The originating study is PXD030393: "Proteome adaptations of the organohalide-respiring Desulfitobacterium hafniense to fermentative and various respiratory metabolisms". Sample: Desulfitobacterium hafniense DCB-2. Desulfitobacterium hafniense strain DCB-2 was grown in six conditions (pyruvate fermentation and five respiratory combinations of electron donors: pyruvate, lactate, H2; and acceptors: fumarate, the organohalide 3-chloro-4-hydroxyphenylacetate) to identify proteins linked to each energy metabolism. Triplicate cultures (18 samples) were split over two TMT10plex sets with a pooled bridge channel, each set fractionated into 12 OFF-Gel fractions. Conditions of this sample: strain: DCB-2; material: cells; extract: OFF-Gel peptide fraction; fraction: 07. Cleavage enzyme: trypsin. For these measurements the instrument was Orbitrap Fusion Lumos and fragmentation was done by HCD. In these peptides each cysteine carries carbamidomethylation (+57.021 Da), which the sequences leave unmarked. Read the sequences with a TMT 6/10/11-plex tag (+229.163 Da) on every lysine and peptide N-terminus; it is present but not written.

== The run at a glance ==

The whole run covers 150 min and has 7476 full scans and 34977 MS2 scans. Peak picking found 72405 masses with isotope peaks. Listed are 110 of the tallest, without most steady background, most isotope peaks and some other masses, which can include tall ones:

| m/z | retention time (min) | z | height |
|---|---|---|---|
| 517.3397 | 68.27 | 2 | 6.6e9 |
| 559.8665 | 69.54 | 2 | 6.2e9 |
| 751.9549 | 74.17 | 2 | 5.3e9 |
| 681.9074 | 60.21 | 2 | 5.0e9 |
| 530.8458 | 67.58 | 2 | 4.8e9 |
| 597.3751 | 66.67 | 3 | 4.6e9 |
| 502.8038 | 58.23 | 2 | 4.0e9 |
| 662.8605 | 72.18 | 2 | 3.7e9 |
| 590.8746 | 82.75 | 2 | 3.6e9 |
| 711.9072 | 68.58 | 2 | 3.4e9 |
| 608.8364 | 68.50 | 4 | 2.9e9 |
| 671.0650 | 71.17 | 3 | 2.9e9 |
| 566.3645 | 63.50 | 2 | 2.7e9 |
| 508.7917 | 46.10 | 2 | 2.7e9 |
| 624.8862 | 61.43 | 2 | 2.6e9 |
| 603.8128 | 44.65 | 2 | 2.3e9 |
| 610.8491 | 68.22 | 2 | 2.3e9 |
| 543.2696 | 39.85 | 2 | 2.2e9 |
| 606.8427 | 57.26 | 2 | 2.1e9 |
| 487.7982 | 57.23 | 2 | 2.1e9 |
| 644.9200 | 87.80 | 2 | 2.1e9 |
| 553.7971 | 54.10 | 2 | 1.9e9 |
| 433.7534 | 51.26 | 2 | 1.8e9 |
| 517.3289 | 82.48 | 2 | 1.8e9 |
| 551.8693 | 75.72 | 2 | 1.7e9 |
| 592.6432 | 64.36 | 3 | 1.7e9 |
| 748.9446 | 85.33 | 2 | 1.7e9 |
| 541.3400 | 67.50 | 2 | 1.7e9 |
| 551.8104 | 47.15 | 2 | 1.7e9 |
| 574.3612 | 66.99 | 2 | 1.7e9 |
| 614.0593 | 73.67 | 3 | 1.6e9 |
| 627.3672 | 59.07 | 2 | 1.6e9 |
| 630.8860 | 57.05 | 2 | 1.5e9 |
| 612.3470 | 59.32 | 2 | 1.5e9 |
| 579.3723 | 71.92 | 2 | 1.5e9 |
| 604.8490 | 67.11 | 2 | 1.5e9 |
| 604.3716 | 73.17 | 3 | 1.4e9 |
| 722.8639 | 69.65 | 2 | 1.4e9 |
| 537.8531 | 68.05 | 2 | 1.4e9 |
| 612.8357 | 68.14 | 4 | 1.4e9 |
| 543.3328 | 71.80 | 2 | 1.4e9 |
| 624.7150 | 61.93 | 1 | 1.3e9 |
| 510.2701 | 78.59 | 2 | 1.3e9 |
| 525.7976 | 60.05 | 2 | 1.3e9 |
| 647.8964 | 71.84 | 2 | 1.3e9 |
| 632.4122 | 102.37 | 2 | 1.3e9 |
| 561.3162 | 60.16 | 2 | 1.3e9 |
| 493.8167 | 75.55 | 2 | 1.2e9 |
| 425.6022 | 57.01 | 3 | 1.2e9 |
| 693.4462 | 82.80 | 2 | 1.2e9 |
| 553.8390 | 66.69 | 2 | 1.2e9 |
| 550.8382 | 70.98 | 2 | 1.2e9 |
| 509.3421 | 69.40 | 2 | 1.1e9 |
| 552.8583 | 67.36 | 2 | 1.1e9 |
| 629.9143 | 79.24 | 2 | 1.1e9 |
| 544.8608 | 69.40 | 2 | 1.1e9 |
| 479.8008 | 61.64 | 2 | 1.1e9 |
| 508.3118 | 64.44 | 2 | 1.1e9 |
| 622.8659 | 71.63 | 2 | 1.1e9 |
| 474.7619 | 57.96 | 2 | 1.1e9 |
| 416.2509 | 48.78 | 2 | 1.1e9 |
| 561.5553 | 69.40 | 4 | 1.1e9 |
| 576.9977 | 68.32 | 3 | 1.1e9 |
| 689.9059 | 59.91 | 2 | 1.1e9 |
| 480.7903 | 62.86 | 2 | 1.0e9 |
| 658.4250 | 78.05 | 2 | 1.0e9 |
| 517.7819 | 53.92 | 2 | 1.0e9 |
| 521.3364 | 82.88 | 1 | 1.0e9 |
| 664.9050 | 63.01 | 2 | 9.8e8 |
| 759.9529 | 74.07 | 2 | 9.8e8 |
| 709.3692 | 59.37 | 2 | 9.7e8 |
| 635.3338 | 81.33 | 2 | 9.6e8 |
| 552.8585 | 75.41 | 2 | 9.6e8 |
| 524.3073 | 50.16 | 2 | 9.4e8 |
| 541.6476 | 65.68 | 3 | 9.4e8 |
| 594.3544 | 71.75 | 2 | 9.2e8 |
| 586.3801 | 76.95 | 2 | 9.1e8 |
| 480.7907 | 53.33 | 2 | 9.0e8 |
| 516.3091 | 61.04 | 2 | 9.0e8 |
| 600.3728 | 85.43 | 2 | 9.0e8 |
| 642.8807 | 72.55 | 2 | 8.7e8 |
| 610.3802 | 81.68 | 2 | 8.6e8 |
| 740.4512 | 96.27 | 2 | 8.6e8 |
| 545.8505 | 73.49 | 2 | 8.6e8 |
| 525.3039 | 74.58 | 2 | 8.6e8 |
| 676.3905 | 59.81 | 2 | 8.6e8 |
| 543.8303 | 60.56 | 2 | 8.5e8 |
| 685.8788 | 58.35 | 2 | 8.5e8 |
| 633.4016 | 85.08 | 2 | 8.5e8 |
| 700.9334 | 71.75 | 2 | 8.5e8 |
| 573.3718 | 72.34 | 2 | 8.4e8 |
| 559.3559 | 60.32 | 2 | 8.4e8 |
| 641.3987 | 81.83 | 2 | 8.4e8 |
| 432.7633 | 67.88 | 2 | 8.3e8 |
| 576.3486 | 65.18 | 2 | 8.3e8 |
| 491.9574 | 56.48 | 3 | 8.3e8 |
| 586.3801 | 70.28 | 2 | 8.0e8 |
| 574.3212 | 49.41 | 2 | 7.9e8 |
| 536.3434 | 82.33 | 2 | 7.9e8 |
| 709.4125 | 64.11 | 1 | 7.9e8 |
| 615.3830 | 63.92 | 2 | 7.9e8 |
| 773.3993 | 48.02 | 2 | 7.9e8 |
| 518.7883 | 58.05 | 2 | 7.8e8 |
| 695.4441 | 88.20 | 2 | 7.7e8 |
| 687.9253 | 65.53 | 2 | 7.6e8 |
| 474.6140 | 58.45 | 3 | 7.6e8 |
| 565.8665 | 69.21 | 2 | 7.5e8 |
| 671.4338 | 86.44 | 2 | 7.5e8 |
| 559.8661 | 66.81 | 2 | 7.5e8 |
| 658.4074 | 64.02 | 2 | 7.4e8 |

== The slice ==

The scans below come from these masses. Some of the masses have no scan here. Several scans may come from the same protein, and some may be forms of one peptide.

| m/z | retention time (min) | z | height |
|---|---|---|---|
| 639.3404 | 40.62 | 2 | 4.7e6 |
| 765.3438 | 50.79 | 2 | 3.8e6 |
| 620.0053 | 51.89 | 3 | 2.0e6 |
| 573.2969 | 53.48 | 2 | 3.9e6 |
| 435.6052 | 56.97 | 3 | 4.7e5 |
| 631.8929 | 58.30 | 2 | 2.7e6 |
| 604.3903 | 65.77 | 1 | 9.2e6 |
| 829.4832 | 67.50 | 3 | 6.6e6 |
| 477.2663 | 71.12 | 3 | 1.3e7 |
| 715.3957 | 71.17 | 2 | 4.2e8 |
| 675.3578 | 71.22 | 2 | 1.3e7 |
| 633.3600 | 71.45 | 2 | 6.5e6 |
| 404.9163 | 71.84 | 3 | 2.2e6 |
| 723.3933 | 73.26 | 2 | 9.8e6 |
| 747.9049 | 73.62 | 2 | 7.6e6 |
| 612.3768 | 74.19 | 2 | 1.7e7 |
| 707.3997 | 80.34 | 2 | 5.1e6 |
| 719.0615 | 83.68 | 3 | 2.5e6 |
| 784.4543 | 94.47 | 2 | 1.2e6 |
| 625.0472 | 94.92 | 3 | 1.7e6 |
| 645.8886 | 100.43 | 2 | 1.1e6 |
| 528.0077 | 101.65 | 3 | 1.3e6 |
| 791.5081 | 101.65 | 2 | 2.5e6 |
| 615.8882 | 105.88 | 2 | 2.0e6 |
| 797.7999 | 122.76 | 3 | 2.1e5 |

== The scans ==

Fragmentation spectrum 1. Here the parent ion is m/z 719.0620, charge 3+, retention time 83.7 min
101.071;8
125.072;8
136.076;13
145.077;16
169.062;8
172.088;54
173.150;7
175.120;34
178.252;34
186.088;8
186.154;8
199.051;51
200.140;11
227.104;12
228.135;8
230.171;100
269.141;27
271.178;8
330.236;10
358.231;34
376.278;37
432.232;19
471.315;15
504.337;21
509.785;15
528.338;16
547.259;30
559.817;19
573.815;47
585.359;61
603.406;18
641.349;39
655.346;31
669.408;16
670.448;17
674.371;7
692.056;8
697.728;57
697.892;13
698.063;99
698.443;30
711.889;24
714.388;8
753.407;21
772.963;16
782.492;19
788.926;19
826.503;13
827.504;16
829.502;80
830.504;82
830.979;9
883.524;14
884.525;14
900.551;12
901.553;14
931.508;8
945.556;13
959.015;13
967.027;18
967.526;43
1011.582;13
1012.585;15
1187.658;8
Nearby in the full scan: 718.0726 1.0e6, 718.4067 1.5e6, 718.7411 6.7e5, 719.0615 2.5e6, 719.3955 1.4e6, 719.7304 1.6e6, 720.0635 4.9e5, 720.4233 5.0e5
Matched peaks:
y1+ 175.120
b2+ 432.232
b3+ 547.259
b5++ 509.785
b6++ 573.815
b7++ 655.346
b8++ 711.889
y2-NH3+ 271.178
y6-CH4SO+ 669.408
y7-CH4SO+ 782.492
y8-CH4SO+ 945.556
y10-CH4SO+ 1187.658
prec-CH4SO+++ 697.728
Q immonium 101.071
Y immonium 136.076
tag ion 230.171
prec-CH4SO+++ isotope 698.063
Match: SDDKNQYLM(ox)AINIR - highly likely, 90%

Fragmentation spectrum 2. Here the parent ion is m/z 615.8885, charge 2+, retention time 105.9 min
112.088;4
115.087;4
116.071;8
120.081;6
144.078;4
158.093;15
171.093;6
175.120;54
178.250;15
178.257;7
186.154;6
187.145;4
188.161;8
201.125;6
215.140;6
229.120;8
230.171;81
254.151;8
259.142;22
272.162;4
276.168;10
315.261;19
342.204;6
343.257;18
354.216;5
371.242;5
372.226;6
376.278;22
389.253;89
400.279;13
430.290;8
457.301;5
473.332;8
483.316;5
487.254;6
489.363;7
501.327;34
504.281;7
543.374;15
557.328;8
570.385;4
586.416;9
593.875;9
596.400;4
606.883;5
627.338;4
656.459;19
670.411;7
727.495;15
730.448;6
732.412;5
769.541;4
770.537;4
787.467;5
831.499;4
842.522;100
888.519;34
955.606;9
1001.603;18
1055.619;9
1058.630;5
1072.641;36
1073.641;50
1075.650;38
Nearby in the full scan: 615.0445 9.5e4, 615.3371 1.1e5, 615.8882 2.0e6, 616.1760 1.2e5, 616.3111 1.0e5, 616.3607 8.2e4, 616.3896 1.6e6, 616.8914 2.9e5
Matched peaks:
y1+ 175.120
y2+ 276.168
y3+ 389.253
y4+ 504.281
y6+ 730.448
y7+ 831.499
y8+ 888.519
b1+ 343.257
b2+ 400.279
b3+ 501.327
b5+ 727.495
b6+ 842.522
b7+ 955.606
y1-NH3+ 158.093
y2-NH3+ 259.142
y3-H2O+ 371.242
y3-NH3+ 372.226
y4-NH3+ 487.254
b3-H2O+ 483.316
b4-H2O+ 596.400
a1+ 315.261
a3+ 473.332
prec-H2O++ 606.883
int TL-CO 187.145
int ID-CO 201.125
int TL 215.140
int ID 229.120
int GTL-H2O 254.151
int GTL 272.162
int LID 342.204
R-NH3 immonium 112.088
tag ion 230.171
Match: LGTLIDLTR - almost certain, 99%

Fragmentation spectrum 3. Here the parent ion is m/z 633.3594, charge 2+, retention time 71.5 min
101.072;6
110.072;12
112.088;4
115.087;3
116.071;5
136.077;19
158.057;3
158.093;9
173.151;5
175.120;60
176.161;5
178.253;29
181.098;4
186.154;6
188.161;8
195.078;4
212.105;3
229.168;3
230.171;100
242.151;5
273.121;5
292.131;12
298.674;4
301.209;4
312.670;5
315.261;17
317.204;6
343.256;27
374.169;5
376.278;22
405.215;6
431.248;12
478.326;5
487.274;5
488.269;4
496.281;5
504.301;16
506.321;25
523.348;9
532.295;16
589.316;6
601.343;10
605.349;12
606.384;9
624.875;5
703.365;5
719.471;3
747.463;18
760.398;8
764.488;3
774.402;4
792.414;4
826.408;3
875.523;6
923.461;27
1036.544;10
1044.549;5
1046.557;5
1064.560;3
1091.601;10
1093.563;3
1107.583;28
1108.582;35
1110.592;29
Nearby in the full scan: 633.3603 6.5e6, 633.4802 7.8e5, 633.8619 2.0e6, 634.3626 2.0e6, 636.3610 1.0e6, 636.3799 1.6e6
Matched peaks:
y1+ 175.120
y6+ 760.398
y7+ 923.461
b1+ 343.256
b2+ 506.321
b4+ 747.463
b5+ 875.523
b7+ 1091.601
y1-NH3+ 158.093
y2-NH3+ 273.121
y3-NH3+ 374.169
a1+ 315.261
a2+ 478.326
a3+ 606.384
a4+ 719.471
int YQI 405.215
Q immonium 101.072
R-NH3 immonium 112.088
Y immonium 136.077
tag ion 230.171
Match: LYQIQTDR - almost certain, 99%

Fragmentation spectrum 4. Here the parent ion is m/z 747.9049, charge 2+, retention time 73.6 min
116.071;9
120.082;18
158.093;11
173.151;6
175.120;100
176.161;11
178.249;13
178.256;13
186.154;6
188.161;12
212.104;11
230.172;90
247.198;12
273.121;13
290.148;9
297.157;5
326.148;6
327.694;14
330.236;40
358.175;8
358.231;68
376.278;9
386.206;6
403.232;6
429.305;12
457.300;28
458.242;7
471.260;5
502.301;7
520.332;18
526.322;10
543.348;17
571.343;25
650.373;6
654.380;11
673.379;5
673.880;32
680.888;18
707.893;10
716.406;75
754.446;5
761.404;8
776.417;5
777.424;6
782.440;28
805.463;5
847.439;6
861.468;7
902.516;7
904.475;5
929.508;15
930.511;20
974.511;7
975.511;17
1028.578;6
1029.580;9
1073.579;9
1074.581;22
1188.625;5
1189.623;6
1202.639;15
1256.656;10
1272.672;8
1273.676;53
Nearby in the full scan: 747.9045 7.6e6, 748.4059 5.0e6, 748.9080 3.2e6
Matched peaks:
y1+ 175.120
y2+ 290.148
y3+ 403.232
y4+ 502.301
y6+ 777.424
b1+ 358.231
b2+ 457.300
b3+ 571.343
y1-NH3+ 158.093
y2-NH3+ 273.121
y3-NH3+ 386.206
y8-CH4SO+ 974.511
y9-CH4SO+ 1073.579
b4-CH4SO+ 654.380
b5-CH4SO+ 782.440
b6-CH4SO+ 929.508
b7-CH4SO+ 1028.578
b8-NH3+ 1188.625
a1+ 330.236
a2+ 429.305
a3+ 543.348
F immonium 120.082
tag ion 230.172
b8-NH3+ isotope 1189.623
Match: QVNM(ox)QFVIDR - almost certain, 99%

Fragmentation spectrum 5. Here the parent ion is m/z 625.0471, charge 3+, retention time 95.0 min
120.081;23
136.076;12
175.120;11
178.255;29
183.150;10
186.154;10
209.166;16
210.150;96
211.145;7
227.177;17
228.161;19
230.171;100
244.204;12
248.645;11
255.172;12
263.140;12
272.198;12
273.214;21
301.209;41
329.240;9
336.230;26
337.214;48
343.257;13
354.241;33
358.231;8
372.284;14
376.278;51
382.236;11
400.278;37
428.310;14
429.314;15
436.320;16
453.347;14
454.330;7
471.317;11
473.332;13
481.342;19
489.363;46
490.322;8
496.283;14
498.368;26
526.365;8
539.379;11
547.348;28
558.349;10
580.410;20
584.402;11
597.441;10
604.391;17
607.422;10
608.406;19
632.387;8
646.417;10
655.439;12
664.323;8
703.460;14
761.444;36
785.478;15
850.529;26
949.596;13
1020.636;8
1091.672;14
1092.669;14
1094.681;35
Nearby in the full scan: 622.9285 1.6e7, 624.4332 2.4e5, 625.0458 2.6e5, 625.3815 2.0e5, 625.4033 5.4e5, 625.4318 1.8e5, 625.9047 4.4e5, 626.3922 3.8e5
Matched peaks:
y1+ 376.278
b1+ 343.257
b3+ 558.349
b5+ 785.478
y4-NH3++ 337.214
tag ion 230.171
Match: ISQLNVELGQSVK - highly likely, 90%

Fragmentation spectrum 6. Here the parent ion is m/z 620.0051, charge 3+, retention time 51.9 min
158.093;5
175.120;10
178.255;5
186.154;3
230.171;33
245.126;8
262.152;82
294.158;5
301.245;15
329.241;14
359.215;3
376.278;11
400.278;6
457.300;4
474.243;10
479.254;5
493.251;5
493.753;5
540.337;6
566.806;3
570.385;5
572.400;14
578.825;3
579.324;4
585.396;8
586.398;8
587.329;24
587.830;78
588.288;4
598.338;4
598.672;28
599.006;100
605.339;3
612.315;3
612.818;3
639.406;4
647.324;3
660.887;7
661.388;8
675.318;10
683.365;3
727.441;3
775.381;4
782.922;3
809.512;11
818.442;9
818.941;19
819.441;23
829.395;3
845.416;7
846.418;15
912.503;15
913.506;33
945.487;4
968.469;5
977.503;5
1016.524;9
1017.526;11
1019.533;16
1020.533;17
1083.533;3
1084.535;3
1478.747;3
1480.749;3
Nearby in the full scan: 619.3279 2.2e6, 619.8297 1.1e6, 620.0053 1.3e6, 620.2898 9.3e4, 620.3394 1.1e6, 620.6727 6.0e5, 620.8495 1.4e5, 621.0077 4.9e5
Matched peaks:
y1+ 376.278
y3+ 572.400
b1+ 359.215
b2+ 474.243
b3+ 588.288
b4+ 675.318
b6+ 829.395
b7++ 493.251
y6-CH4SO+ 809.512
b7-NH3+ 968.469
a4+ 647.324
prec-CH4SO+++ 598.672
tag ion 230.171
b7++ isotope 493.753
Match: EDNSPGRPGM(ox)PVK - highly likely, 90%

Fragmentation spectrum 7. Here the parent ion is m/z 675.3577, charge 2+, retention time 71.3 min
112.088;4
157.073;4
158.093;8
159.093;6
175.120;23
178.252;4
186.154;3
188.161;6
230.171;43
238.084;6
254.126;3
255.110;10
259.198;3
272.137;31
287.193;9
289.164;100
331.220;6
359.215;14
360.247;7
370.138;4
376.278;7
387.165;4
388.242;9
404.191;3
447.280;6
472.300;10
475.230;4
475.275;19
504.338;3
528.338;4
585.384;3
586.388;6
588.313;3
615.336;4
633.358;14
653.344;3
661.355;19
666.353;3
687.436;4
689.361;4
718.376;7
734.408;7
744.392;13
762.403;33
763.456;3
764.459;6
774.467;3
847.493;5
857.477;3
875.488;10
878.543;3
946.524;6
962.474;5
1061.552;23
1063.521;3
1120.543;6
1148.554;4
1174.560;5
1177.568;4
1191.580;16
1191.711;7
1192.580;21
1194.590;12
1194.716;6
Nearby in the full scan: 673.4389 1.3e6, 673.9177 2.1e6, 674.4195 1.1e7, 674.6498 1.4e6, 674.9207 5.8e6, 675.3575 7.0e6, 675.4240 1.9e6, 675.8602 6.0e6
Matched peaks:
y1+ 175.120
y2+ 289.164
y3+ 404.191
y4+ 475.230
y5+ 588.313
y6+ 689.361
y8+ 962.474
y9+ 1063.521
b1+ 287.193
b2+ 388.242
b3+ 475.275
b4+ 661.355
b5+ 762.403
b6+ 875.488
b7+ 946.524
b8+ 1061.552
y1-NH3+ 158.093
y2-NH3+ 272.137
y3-NH3+ 387.165
b5-H2O+ 744.392
b6-H2O+ 857.477
a1+ 259.198
a2+ 360.247
a3+ 447.280
a4+ 633.358
a5+ 734.408
a6+ 847.493
prec-H2O++ 666.353
R-NH3 immonium 112.088
W immonium 159.093
tag ion 230.171
Match: GTSWTLADNR - almost certain, 99%

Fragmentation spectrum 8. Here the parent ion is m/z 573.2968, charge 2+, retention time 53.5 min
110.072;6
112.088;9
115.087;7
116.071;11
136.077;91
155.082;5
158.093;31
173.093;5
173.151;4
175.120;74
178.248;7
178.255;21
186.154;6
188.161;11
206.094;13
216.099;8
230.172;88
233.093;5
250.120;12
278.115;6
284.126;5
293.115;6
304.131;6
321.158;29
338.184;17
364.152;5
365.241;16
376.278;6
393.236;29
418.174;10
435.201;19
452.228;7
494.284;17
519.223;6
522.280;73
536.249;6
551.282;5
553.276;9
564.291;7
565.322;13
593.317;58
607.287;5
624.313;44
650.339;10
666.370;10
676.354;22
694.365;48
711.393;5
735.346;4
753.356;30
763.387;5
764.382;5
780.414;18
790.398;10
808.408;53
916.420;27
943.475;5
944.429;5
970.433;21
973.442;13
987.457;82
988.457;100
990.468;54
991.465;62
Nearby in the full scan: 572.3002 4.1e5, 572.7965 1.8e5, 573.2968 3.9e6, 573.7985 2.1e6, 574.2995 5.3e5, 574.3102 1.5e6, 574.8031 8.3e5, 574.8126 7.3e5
Matched peaks:
y1+ 175.120
y2+ 338.184
y3+ 452.228
y4+ 553.276
y5+ 624.313
y6+ 753.356
b1+ 393.236
b2+ 522.280
b3+ 593.317
b4+ 694.365
b5+ 808.408
y1-NH3+ 158.093
y2-NH3+ 321.158
y3-NH3+ 435.201
y4-NH3+ 536.249
y5-NH3+ 607.287
y6-H2O+ 735.346
b4-H2O+ 676.354
b5-H2O+ 790.398
a1+ 365.241
a2+ 494.284
a3+ 565.322
a4+ 666.370
a5+ 780.414
prec-H2O++ 564.291
int AT-H2O 155.082
int AT 173.093
int TN 216.099
int NY-CO 250.120
int NY 278.115
R-NH3 immonium 112.088
Y immonium 136.077
tag ion 230.172
Match: YEATNYR - almost certain, 99%

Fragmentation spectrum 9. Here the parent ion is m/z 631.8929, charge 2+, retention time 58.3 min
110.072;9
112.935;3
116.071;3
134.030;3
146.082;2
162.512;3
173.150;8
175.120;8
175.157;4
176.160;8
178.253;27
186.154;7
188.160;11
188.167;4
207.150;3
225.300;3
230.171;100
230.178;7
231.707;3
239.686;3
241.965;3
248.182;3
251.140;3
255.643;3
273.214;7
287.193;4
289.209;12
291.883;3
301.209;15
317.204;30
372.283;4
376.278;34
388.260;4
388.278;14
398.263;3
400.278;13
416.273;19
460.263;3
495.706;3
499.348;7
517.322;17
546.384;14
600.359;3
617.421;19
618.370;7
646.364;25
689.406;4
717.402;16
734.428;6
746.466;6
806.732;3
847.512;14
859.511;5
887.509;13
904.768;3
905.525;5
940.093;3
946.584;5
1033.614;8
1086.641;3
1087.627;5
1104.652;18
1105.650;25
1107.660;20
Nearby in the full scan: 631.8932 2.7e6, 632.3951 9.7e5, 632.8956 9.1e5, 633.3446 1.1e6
Matched peaks:
y1+ 376.278
y3+ 546.384
y4+ 617.421
y5+ 746.466
y7+ 946.584
b1+ 317.204
b3+ 517.322
b4+ 646.364
b5+ 717.402
b7+ 887.509
a1+ 289.209
a4+ 618.370
a5+ 689.406
a7+ 859.511
tag ion 230.171
Match: SSLEAGLK - more likely than not, 65%; alternatively other - less likely, 35%

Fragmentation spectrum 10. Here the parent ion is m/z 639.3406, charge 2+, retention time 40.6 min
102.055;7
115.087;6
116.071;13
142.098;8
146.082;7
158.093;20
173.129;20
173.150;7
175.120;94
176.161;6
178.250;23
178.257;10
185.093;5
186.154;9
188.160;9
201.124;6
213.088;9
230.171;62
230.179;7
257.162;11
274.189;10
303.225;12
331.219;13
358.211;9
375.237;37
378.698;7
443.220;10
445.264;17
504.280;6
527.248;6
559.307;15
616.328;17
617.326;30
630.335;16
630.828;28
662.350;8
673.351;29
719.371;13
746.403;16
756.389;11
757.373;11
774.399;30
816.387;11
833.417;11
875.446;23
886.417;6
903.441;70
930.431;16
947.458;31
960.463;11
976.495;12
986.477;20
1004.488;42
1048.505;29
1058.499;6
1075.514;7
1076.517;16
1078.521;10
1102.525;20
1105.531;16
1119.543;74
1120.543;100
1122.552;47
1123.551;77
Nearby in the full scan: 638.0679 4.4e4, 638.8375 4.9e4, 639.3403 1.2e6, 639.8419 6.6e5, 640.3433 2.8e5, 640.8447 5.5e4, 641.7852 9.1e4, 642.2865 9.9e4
Matched peaks:
y1+ 175.120
y2+ 274.189
y3+ 375.237
y4+ 504.280
y6+ 662.350
y7+ 719.371
y8+ 833.417
y9+ 947.458
b1+ 331.219
b2+ 445.264
b3+ 559.307
b4+ 616.328
b5+ 673.351
b6+ 774.399
b7+ 903.441
b8+ 1004.488
y1-NH3+ 158.093
y2-NH3+ 257.162
y3-NH3+ 358.211
y8-NH3+ 816.387
y9-NH3+ 930.431
b6-H2O+ 756.389
b6-NH3+ 757.373
b7-NH3+ 886.417
b8-H2O+ 986.477
a1+ 303.225
a6+ 746.403
a7+ 875.446
a8+ 976.495
prec-H2O++ 630.335
prec-NH3++ 630.828
int TV-CO 173.129
int TV 201.124
E immonium 102.055
tag ion 230.171
Match: TNNGGTETVR - almost certain, 99%

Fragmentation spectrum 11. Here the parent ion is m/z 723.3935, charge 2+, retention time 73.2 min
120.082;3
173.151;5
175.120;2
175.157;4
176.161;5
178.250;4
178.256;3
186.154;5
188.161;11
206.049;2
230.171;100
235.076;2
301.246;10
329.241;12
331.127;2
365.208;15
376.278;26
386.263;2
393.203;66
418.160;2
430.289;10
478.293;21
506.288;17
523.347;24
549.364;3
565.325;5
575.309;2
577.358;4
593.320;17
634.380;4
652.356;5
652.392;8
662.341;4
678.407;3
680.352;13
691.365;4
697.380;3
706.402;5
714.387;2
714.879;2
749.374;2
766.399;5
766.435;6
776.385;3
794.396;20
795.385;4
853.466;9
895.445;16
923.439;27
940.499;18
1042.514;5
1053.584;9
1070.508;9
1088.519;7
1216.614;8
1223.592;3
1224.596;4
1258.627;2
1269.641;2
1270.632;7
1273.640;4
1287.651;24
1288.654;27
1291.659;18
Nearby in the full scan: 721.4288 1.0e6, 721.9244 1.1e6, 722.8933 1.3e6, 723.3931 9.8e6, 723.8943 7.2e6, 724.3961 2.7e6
Matched peaks:
y1+ 376.278
y2+ 523.347
y3+ 652.392
y4+ 766.435
y5+ 853.466
y6+ 940.499
y7+ 1053.584
b1+ 393.203
b2+ 506.288
b3+ 593.320
b4+ 680.352
b5+ 794.396
b6+ 923.439
b7+ 1070.508
y3-H2O+ 634.380
b3-H2O+ 575.309
b4-H2O+ 662.341
b5-H2O+ 776.385
a1+ 365.208
a2+ 478.293
a3+ 565.325
a4+ 652.356
a5+ 766.399
a6+ 895.445
a7+ 1042.514
prec-H2O++ 714.387
prec-NH3++ 714.879
int SNE 331.127
int SSNE 418.160
F immonium 120.082
tag ion 230.171
Match: M(diox)ISSNEFK - highly likely, 90%

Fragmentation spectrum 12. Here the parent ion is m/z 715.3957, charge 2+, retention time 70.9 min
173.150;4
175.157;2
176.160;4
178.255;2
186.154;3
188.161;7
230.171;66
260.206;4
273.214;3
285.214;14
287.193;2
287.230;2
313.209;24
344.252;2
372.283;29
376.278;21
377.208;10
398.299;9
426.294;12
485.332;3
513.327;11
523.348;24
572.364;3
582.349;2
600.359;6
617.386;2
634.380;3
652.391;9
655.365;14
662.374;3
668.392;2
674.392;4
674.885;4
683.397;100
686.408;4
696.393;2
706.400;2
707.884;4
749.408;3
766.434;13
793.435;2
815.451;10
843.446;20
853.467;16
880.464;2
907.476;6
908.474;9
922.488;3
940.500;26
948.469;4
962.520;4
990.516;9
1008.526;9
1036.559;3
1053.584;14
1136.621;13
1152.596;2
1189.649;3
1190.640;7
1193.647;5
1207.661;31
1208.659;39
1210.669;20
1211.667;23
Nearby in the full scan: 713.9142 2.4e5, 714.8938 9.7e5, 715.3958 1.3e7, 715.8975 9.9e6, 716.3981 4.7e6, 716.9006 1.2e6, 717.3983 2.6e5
Relative to scan 11, the neutral mass is about 16.00 Da lighter. Shared peaks include that scan's y1+, y2+, y3+, y4+, y5+, y6+ and y7+. Moved by the same mass: that scan's b1+ to 377.208.
Matched peaks:
y1+ 376.278
y2+ 523.348
y3+ 652.391
y4+ 766.434
y5+ 853.467
y6+ 940.500
y7+ 1053.584
b1+ 377.208
y3-H2O+ 634.380
y4-NH3+ 749.408
y6-H2O+ 922.488
y7-NH3+ 1036.559
b2-CH4SO+ 426.294
b3-CH4SO+ 513.327
b4-CH4SO+ 600.359
b6-CH4SO+ 843.446
b7-CH4SO+ 990.516
prec-CH4SO++ 683.397
tag ion 230.171
Match: M(ox)ISSNEFK - almost certain, 99%

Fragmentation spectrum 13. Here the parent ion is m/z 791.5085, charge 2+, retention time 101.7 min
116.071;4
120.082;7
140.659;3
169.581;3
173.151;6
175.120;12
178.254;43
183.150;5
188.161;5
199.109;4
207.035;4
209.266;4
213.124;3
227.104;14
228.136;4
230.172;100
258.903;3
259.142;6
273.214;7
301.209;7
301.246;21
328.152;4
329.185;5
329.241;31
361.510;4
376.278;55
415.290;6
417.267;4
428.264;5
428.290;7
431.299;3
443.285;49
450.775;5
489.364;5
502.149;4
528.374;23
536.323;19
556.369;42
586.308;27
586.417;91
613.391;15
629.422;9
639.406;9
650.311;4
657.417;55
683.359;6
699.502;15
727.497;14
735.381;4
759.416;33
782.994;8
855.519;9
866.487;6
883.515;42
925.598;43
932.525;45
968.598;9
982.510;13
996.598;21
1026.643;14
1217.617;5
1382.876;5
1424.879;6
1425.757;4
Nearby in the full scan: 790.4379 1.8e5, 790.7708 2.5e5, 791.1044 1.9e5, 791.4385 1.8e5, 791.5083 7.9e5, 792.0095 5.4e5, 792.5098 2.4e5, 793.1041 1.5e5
Matched peaks:
y1+ 376.278
y2+ 489.364
y3+ 586.417
y4+ 699.502
y6+ 925.598
y7+ 1026.643
b1+ 329.241
b2+ 443.285
b3+ 556.369
b4+ 657.417
b6+ 883.515
b7+ 996.598
b4-H2O+ 639.406
b6-NH3+ 866.487
a1+ 301.246
a2+ 415.290
a3+ 528.374
a4+ 629.422
a6+ 855.519
a7+ 968.598
prec-NH3++ 782.994
int TP 199.109
int PE 227.104
int NL 228.136
int TPE 328.152
int NLT 329.185
tag ion 230.172
Match: VNLTPEIPLK - almost certain, 99%

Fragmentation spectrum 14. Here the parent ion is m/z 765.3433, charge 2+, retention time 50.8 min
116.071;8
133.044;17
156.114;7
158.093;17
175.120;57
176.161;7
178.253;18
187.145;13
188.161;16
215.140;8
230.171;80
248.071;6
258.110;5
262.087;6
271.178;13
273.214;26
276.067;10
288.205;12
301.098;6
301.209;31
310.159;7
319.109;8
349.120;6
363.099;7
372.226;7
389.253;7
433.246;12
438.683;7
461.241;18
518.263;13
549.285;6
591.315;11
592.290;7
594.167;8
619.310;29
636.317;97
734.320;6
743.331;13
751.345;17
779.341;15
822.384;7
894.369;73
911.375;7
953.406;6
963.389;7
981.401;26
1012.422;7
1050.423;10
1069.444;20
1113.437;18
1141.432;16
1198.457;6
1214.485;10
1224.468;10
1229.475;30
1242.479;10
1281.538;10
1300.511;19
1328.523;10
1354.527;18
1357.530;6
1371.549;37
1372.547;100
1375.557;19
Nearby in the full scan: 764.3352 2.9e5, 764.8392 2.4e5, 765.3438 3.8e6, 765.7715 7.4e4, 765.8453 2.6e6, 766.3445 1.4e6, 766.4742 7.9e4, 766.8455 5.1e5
Matched peaks:
y1+ 175.120
y2+ 288.205
y3+ 389.253
y4+ 549.285
y5+ 636.317
y6+ 751.345
y7+ 911.375
y8+ 1012.422
y9+ 1069.444
y10+ 1229.475
b1+ 301.209
b2+ 461.241
b3+ 518.263
b4+ 619.310
b5+ 779.341
b6+ 894.369
b7+ 981.401
b8+ 1141.432
b9+ 1242.479
y1-NH3+ 158.093
y2-NH3+ 271.178
y3-NH3+ 372.226
y6-NH3+ 734.320
b7-H2O+ 963.389
b9-H2O+ 1224.468
a1+ 273.214
a2+ 433.246
a4+ 591.315
a7+ 953.406
a8+ 1113.437
a9+ 1214.485
int TL-CO 187.145
int TL 215.140
int SC 248.071
int TC 262.087
int CD 276.067
int CGT-H2O 301.098
int CGT 319.109
int SCT 349.120
int CDS 363.099
C(cam) immonium 133.044
tag ion 230.171
Match: ACGTCDSCTLR - almost certain, 99%

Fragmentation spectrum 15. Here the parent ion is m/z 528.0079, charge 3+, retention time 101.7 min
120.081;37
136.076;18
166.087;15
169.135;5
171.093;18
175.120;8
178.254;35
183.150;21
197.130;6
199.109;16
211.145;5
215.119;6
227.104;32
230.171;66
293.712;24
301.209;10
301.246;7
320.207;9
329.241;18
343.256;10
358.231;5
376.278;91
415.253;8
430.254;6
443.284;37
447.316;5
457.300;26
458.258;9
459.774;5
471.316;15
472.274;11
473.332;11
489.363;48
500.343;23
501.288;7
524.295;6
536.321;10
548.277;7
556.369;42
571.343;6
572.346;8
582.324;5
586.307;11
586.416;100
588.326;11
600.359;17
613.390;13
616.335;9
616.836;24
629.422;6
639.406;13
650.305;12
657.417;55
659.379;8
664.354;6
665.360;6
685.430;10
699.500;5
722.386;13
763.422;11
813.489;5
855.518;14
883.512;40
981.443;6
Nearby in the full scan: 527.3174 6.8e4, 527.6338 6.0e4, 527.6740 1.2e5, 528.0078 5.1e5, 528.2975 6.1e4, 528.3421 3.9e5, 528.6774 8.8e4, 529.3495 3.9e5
Same neutral mass as scan 13, at another charge and at about the same time. Recurring here: that scan's b2+, b3+, b4+, b6+, y1+, y2+, y3+ and y4+.
Matched peaks:
y1+ 376.278
y2+ 489.363
y3+ 586.416
y3++ 293.712
y4+ 699.500
b1+ 329.241
b2+ 443.284
b3+ 556.369
b4+ 657.417
b6+ 883.512
b4-H2O+ 639.406
a1+ 301.246
a4+ 629.422
a6+ 855.518
int IP-CO 183.150
int TP 199.109
int IP 211.145
int PE 227.104
tag ion 230.171
Match: VNLTPEIPLK - almost certain, 99%

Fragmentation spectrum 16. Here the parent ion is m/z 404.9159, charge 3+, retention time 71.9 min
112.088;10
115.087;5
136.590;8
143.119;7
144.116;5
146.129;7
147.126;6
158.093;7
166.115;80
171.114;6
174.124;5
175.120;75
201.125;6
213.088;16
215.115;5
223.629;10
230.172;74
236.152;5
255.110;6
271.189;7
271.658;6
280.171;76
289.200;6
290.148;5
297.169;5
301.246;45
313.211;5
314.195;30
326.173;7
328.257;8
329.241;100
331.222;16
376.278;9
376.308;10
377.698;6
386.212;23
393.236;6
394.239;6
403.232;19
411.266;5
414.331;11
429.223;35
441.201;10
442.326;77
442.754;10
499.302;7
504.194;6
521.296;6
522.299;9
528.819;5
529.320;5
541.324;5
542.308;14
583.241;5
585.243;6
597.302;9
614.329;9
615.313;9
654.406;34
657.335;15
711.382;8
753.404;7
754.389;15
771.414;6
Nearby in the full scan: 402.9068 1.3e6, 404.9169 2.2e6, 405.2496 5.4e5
Matched peaks:
y1+ 175.120
y2+ 331.222
y2++ 166.115
y3++ 223.629
y4++ 280.171
y6+ 771.414
y6++ 386.212
y7++ 442.754
b1+ 329.241
b2+ 442.326
b4+ 654.406
y1-NH3+ 158.093
y2-H2O+ 313.211
y2-NH3+ 314.195
y3-NH3+ 429.223
y3-NH3++ 215.115
y4-H2O+ 541.324
y4-NH3+ 542.308
y4-NH3++ 271.658
y5-NH3+ 657.335
y6-H2O+ 753.404
y6-NH3+ 754.389
y6-NH3++ 377.698
a1+ 301.246
a2+ 414.331
int PD 213.088
int LPD 326.173
int PDLD 441.201
int PDLDR 597.302
R-NH3 immonium 112.088
tag ion 230.172
Match: VLPDLDRR - almost certain, 99%

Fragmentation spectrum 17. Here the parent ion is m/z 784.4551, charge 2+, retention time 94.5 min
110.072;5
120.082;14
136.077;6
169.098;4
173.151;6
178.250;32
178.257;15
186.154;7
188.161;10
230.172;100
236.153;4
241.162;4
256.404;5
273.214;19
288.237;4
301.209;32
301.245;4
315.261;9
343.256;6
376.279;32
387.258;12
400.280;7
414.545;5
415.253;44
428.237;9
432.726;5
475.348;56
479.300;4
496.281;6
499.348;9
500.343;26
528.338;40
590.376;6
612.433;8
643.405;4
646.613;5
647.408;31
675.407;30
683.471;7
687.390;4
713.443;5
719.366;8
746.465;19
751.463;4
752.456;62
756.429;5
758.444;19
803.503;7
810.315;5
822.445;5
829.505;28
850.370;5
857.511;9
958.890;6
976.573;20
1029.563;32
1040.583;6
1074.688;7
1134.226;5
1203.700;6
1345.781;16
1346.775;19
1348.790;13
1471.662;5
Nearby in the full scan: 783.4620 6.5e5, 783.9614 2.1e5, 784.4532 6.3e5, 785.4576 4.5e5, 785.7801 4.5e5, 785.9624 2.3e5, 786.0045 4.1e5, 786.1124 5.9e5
Matched peaks:
y1+ 376.279
y2+ 475.348
y3+ 590.376
y5+ 746.465
b1+ 301.209
b2+ 415.253
b3+ 528.338
b4+ 675.407
b5+ 822.445
y6-CH4SO+ 829.505
y7-CH4SO+ 976.573
y9-CH4SO+ 1203.700
b5-CH4SO+ 758.444
b6-CH4SO+ 857.511
b8-CH4SO+ 1029.563
a1+ 273.214
a2+ 387.258
a3+ 500.343
a4+ 647.408
prec-CH4SO++ 752.456
F immonium 120.082
tag ion 230.172
Match: ANLFM(ox)VGDVK - almost certain, 99%

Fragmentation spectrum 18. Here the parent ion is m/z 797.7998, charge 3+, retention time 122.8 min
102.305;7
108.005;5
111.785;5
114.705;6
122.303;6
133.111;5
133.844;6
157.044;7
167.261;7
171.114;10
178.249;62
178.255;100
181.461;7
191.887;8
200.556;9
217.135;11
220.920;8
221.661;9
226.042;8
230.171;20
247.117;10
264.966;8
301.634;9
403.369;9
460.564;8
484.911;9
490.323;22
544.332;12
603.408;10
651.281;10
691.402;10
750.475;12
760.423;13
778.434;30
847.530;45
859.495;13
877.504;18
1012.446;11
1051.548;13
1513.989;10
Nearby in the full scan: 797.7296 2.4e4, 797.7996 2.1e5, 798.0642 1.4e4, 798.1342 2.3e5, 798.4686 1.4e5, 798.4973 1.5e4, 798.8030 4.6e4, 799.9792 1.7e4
Matched peaks:
y2+ 490.323
y3+ 603.408
y4+ 750.475
y5+ 847.530
b3+ 544.332
b4+ 691.402
b5+ 778.434
b6+ 877.504
b5-H2O+ 760.423
b6-H2O+ 859.495
tag ion 230.171
Match: NTVFSVPLTDQLPFLNK - almost certain, 99%

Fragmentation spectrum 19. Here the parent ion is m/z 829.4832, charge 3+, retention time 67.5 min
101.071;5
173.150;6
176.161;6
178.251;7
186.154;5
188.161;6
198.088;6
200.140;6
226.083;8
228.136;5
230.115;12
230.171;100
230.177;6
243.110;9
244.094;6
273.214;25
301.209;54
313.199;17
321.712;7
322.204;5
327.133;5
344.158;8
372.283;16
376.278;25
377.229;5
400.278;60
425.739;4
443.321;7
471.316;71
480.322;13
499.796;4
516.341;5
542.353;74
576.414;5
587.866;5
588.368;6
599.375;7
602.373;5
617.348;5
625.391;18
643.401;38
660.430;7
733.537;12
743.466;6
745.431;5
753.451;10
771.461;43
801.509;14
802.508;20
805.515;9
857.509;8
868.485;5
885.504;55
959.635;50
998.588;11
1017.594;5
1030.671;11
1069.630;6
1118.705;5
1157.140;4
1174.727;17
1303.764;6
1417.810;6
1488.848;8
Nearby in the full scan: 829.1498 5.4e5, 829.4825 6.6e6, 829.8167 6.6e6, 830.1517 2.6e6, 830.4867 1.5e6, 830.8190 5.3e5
Matched peaks:
y1+ 376.278
y2+ 733.537
y4+ 959.635
y4++ 480.322
y5+ 1030.671
y7+ 1174.727
y7++ 587.866
y8+ 1303.764
y9+ 1417.810
y10+ 1488.848
b1+ 301.209
b2+ 400.278
b3+ 471.316
b4+ 542.353
b5+ 643.401
b6+ 771.461
b7+ 885.504
b8+ 998.588
b9+ 1069.630
b5-H2O+ 625.391
b6-H2O+ 753.451
b7-NH3+ 868.485
a1+ 273.214
a2+ 372.283
a3+ 443.321
a6+ 743.466
a7+ 857.509
int NI-CO 200.140
int NE-H2O 226.083
int NI 228.136
int TQ 230.115
int QN 243.110
int NE 244.094
int TQN 344.158
Q immonium 101.071
tag ion 230.171
y7++ isotope 588.368
Match: AVAATQNIANEGSAPEKK - almost certain, 99%

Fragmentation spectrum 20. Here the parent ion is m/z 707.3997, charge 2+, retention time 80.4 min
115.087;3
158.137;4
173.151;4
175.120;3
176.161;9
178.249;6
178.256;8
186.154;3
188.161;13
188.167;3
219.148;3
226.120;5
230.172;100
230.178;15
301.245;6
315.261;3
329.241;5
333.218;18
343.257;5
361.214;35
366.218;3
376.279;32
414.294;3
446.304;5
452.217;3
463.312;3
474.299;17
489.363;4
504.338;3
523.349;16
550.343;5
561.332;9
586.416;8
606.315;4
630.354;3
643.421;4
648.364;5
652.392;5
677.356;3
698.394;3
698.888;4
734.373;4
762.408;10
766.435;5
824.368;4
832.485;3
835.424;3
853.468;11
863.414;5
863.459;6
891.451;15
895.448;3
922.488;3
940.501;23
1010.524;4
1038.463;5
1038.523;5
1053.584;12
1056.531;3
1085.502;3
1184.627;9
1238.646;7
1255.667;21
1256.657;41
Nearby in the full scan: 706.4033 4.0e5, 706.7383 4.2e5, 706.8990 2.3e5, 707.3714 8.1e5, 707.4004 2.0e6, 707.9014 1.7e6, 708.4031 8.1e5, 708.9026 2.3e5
Against scan 12, this peptide measures about 15.99 Da lighter. Shared peaks include that scan's y1+, y2+, y3+, y4+, y5+, y6+ and y7+. Moved by the same mass: that scan's b1+ to 361.214.
Matched peaks:
y1+ 376.279
y2+ 523.349
y3+ 652.392
y4+ 766.435
y5+ 853.468
y6+ 940.501
y7+ 1053.584
b1+ 361.214
b2+ 474.299
b3+ 561.332
b4+ 648.364
b5+ 762.408
b6+ 891.451
b7+ 1038.523
y6-H2O+ 922.488
b4-H2O+ 630.354
a1+ 333.218
a2+ 446.304
a6+ 863.459
a7+ 1010.524
prec-H2O++ 698.394
prec-NH3++ 698.888
tag ion 230.172
Match: MISSNEFK - almost certain, 99%

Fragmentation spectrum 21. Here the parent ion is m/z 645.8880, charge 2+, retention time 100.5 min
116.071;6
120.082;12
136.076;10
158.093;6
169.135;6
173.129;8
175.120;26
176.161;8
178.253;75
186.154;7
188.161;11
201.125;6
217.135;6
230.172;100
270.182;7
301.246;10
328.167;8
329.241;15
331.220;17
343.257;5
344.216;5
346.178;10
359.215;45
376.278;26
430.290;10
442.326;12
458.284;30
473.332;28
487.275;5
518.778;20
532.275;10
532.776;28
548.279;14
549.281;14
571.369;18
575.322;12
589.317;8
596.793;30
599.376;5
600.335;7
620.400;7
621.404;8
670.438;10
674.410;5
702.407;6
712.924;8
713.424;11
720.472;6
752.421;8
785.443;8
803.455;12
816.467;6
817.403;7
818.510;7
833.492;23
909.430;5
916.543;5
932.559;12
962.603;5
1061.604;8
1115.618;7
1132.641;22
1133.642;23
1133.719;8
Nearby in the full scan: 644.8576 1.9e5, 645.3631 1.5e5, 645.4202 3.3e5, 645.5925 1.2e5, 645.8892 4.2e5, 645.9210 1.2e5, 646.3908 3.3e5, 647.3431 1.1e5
Matched peaks:
y1+ 175.120
y7+ 833.492
y8+ 932.559
b1+ 359.215
b2+ 458.284
b4+ 702.407
b5+ 803.455
b6+ 916.543
y1-NH3+ 158.093
y7-NH3+ 816.467
b5-H2O+ 785.443
a1+ 331.220
a2+ 430.290
a4+ 674.410
int PFT-H2O 328.167
int PFT 346.178
F immonium 120.082
tag ion 230.172
Match: EVPFTLSLR - highly likely, 90%

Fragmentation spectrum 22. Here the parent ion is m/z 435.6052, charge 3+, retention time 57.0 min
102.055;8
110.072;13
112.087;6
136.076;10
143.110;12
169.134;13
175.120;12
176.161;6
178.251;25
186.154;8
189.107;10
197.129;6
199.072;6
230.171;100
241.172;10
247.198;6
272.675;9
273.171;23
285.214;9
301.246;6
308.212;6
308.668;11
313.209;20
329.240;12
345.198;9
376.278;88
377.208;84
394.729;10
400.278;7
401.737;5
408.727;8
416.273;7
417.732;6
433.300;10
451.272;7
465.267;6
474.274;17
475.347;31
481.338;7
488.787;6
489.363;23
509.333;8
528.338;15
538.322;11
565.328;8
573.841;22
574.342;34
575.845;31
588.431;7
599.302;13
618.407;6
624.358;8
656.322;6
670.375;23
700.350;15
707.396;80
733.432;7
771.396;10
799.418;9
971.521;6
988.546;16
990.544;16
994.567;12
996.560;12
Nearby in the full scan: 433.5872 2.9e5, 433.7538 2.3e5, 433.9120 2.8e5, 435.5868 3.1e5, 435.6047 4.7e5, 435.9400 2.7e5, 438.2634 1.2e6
Matched peaks:
y1+ 376.278
y2+ 489.363
y3+ 618.407
y4+ 733.432
y6++ 488.787
b1+ 329.240
b2+ 416.273
b5++ 408.727
b6++ 465.267
b4-NH3+ 670.375
b5-NH3+ 799.418
a1+ 301.246
E immonium 102.055
R-NH3 immonium 112.087
tag ion 230.171
Match: VSRDELK - almost certain, 99%

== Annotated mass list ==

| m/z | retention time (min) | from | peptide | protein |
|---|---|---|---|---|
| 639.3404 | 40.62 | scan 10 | TNNGGTETVR | GerMN domain-containing protein (B8FY72) |
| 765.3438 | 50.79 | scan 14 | ACGTCDSCTLR | queC (or a close relative) |
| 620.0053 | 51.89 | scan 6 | EDNSPGRPGM(ox)PVK | 4Fe-4S ferredoxin iron-sulfur binding domain-containing protein (B8FVJ7) |
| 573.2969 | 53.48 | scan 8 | YEATNYR | addA |
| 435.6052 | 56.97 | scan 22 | VSRDELK | Prokaryotic membrane lipoprotein lipid attachment site profile (B8FPG4) |
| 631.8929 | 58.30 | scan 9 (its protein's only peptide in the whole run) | SSLEAGLK (uncertain) | Outer membrane efflux protein (Q24S79), if the peptide is right (rests on one peptide) |
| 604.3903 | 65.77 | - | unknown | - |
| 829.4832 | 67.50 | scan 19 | AVAATQNIANEGSAPEKK | Citrate transporter (B8G252) |
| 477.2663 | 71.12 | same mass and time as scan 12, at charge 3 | M(ox)ISSNEFK | efp |
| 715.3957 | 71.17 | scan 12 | M(ox)ISSNEFK | efp |
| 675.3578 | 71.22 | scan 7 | GTSWTLADNR | GerMN domain-containing protein (B8FY72) |
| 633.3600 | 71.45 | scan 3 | LYQIQTDR | Prokaryotic membrane lipoprotein lipid attachment site profile (B8FPG4) |
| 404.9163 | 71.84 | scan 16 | VLPDLDRR | Prokaryotic membrane lipoprotein lipid attachment site profile (B8FPG4) |
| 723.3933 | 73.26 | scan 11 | M(diox)ISSNEFK | efp |
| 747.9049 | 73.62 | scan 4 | QVNM(ox)QFVIDR | aspartate kinase (B8G1K9) |
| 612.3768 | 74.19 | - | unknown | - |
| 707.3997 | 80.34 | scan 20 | MISSNEFK | efp |
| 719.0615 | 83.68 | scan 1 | SDDKNQYLM(ox)AINIR | Prokaryotic membrane lipoprotein lipid attachment site profile (B8FPG4) |
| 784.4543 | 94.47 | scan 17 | ANLFM(ox)VGDVK | addA |
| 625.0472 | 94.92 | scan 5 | ISQLNVELGQSVK | Secretion protein HlyD family protein (B8FS13) |
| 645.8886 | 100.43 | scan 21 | EVPFTLSLR | addA |
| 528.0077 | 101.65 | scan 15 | VNLTPEIPLK | Secretion protein HlyD family protein (B8FS13) |
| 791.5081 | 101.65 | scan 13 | VNLTPEIPLK | Secretion protein HlyD family protein (B8FS13) |
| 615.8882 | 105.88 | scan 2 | LGTLIDLTR | 4Fe-4S ferredoxin iron-sulfur binding domain-containing protein (B8FVJ7) |
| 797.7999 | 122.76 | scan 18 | NTVFSVPLTDQLPFLNK | addA |

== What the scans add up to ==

- Scans 1, 3, 16 and 22: 4 peptides of Prokaryotic membrane lipoprotein lipid attachment site profile (Dhaf_1643, B8FPG4). These scans cover residues 198-213, 271-277 and 332-345 of its 427 residues.
- Scans 2 and 6: 2 peptides of 4Fe-4S ferredoxin iron-sulfur binding domain-containing protein (Dhaf_4394, B8FVJ7). These scans cover residues 42-50 and 284-296 of its 356 residues.
- Scans 5, 13 and 15: 2 peptides of Secretion protein HlyD family protein (Dhaf_2115, B8FS13). These scans cover residues 52-64 and 314-323 of its 334 residues.
- Scans 7 and 10: 2 peptides of GerMN domain-containing protein (Dhaf_0896, B8FY72). These scans cover residues 87-96 and 141-150 of its 356 residues.
- Scans 8, 17, 18 and 21: 4 peptides of ATP-dependent helicase/nuclease subunit A (addA, B8FXD7). These scans cover residues 330-346, 435-444, 838-844 and 1284-1292 of its 1392 residues.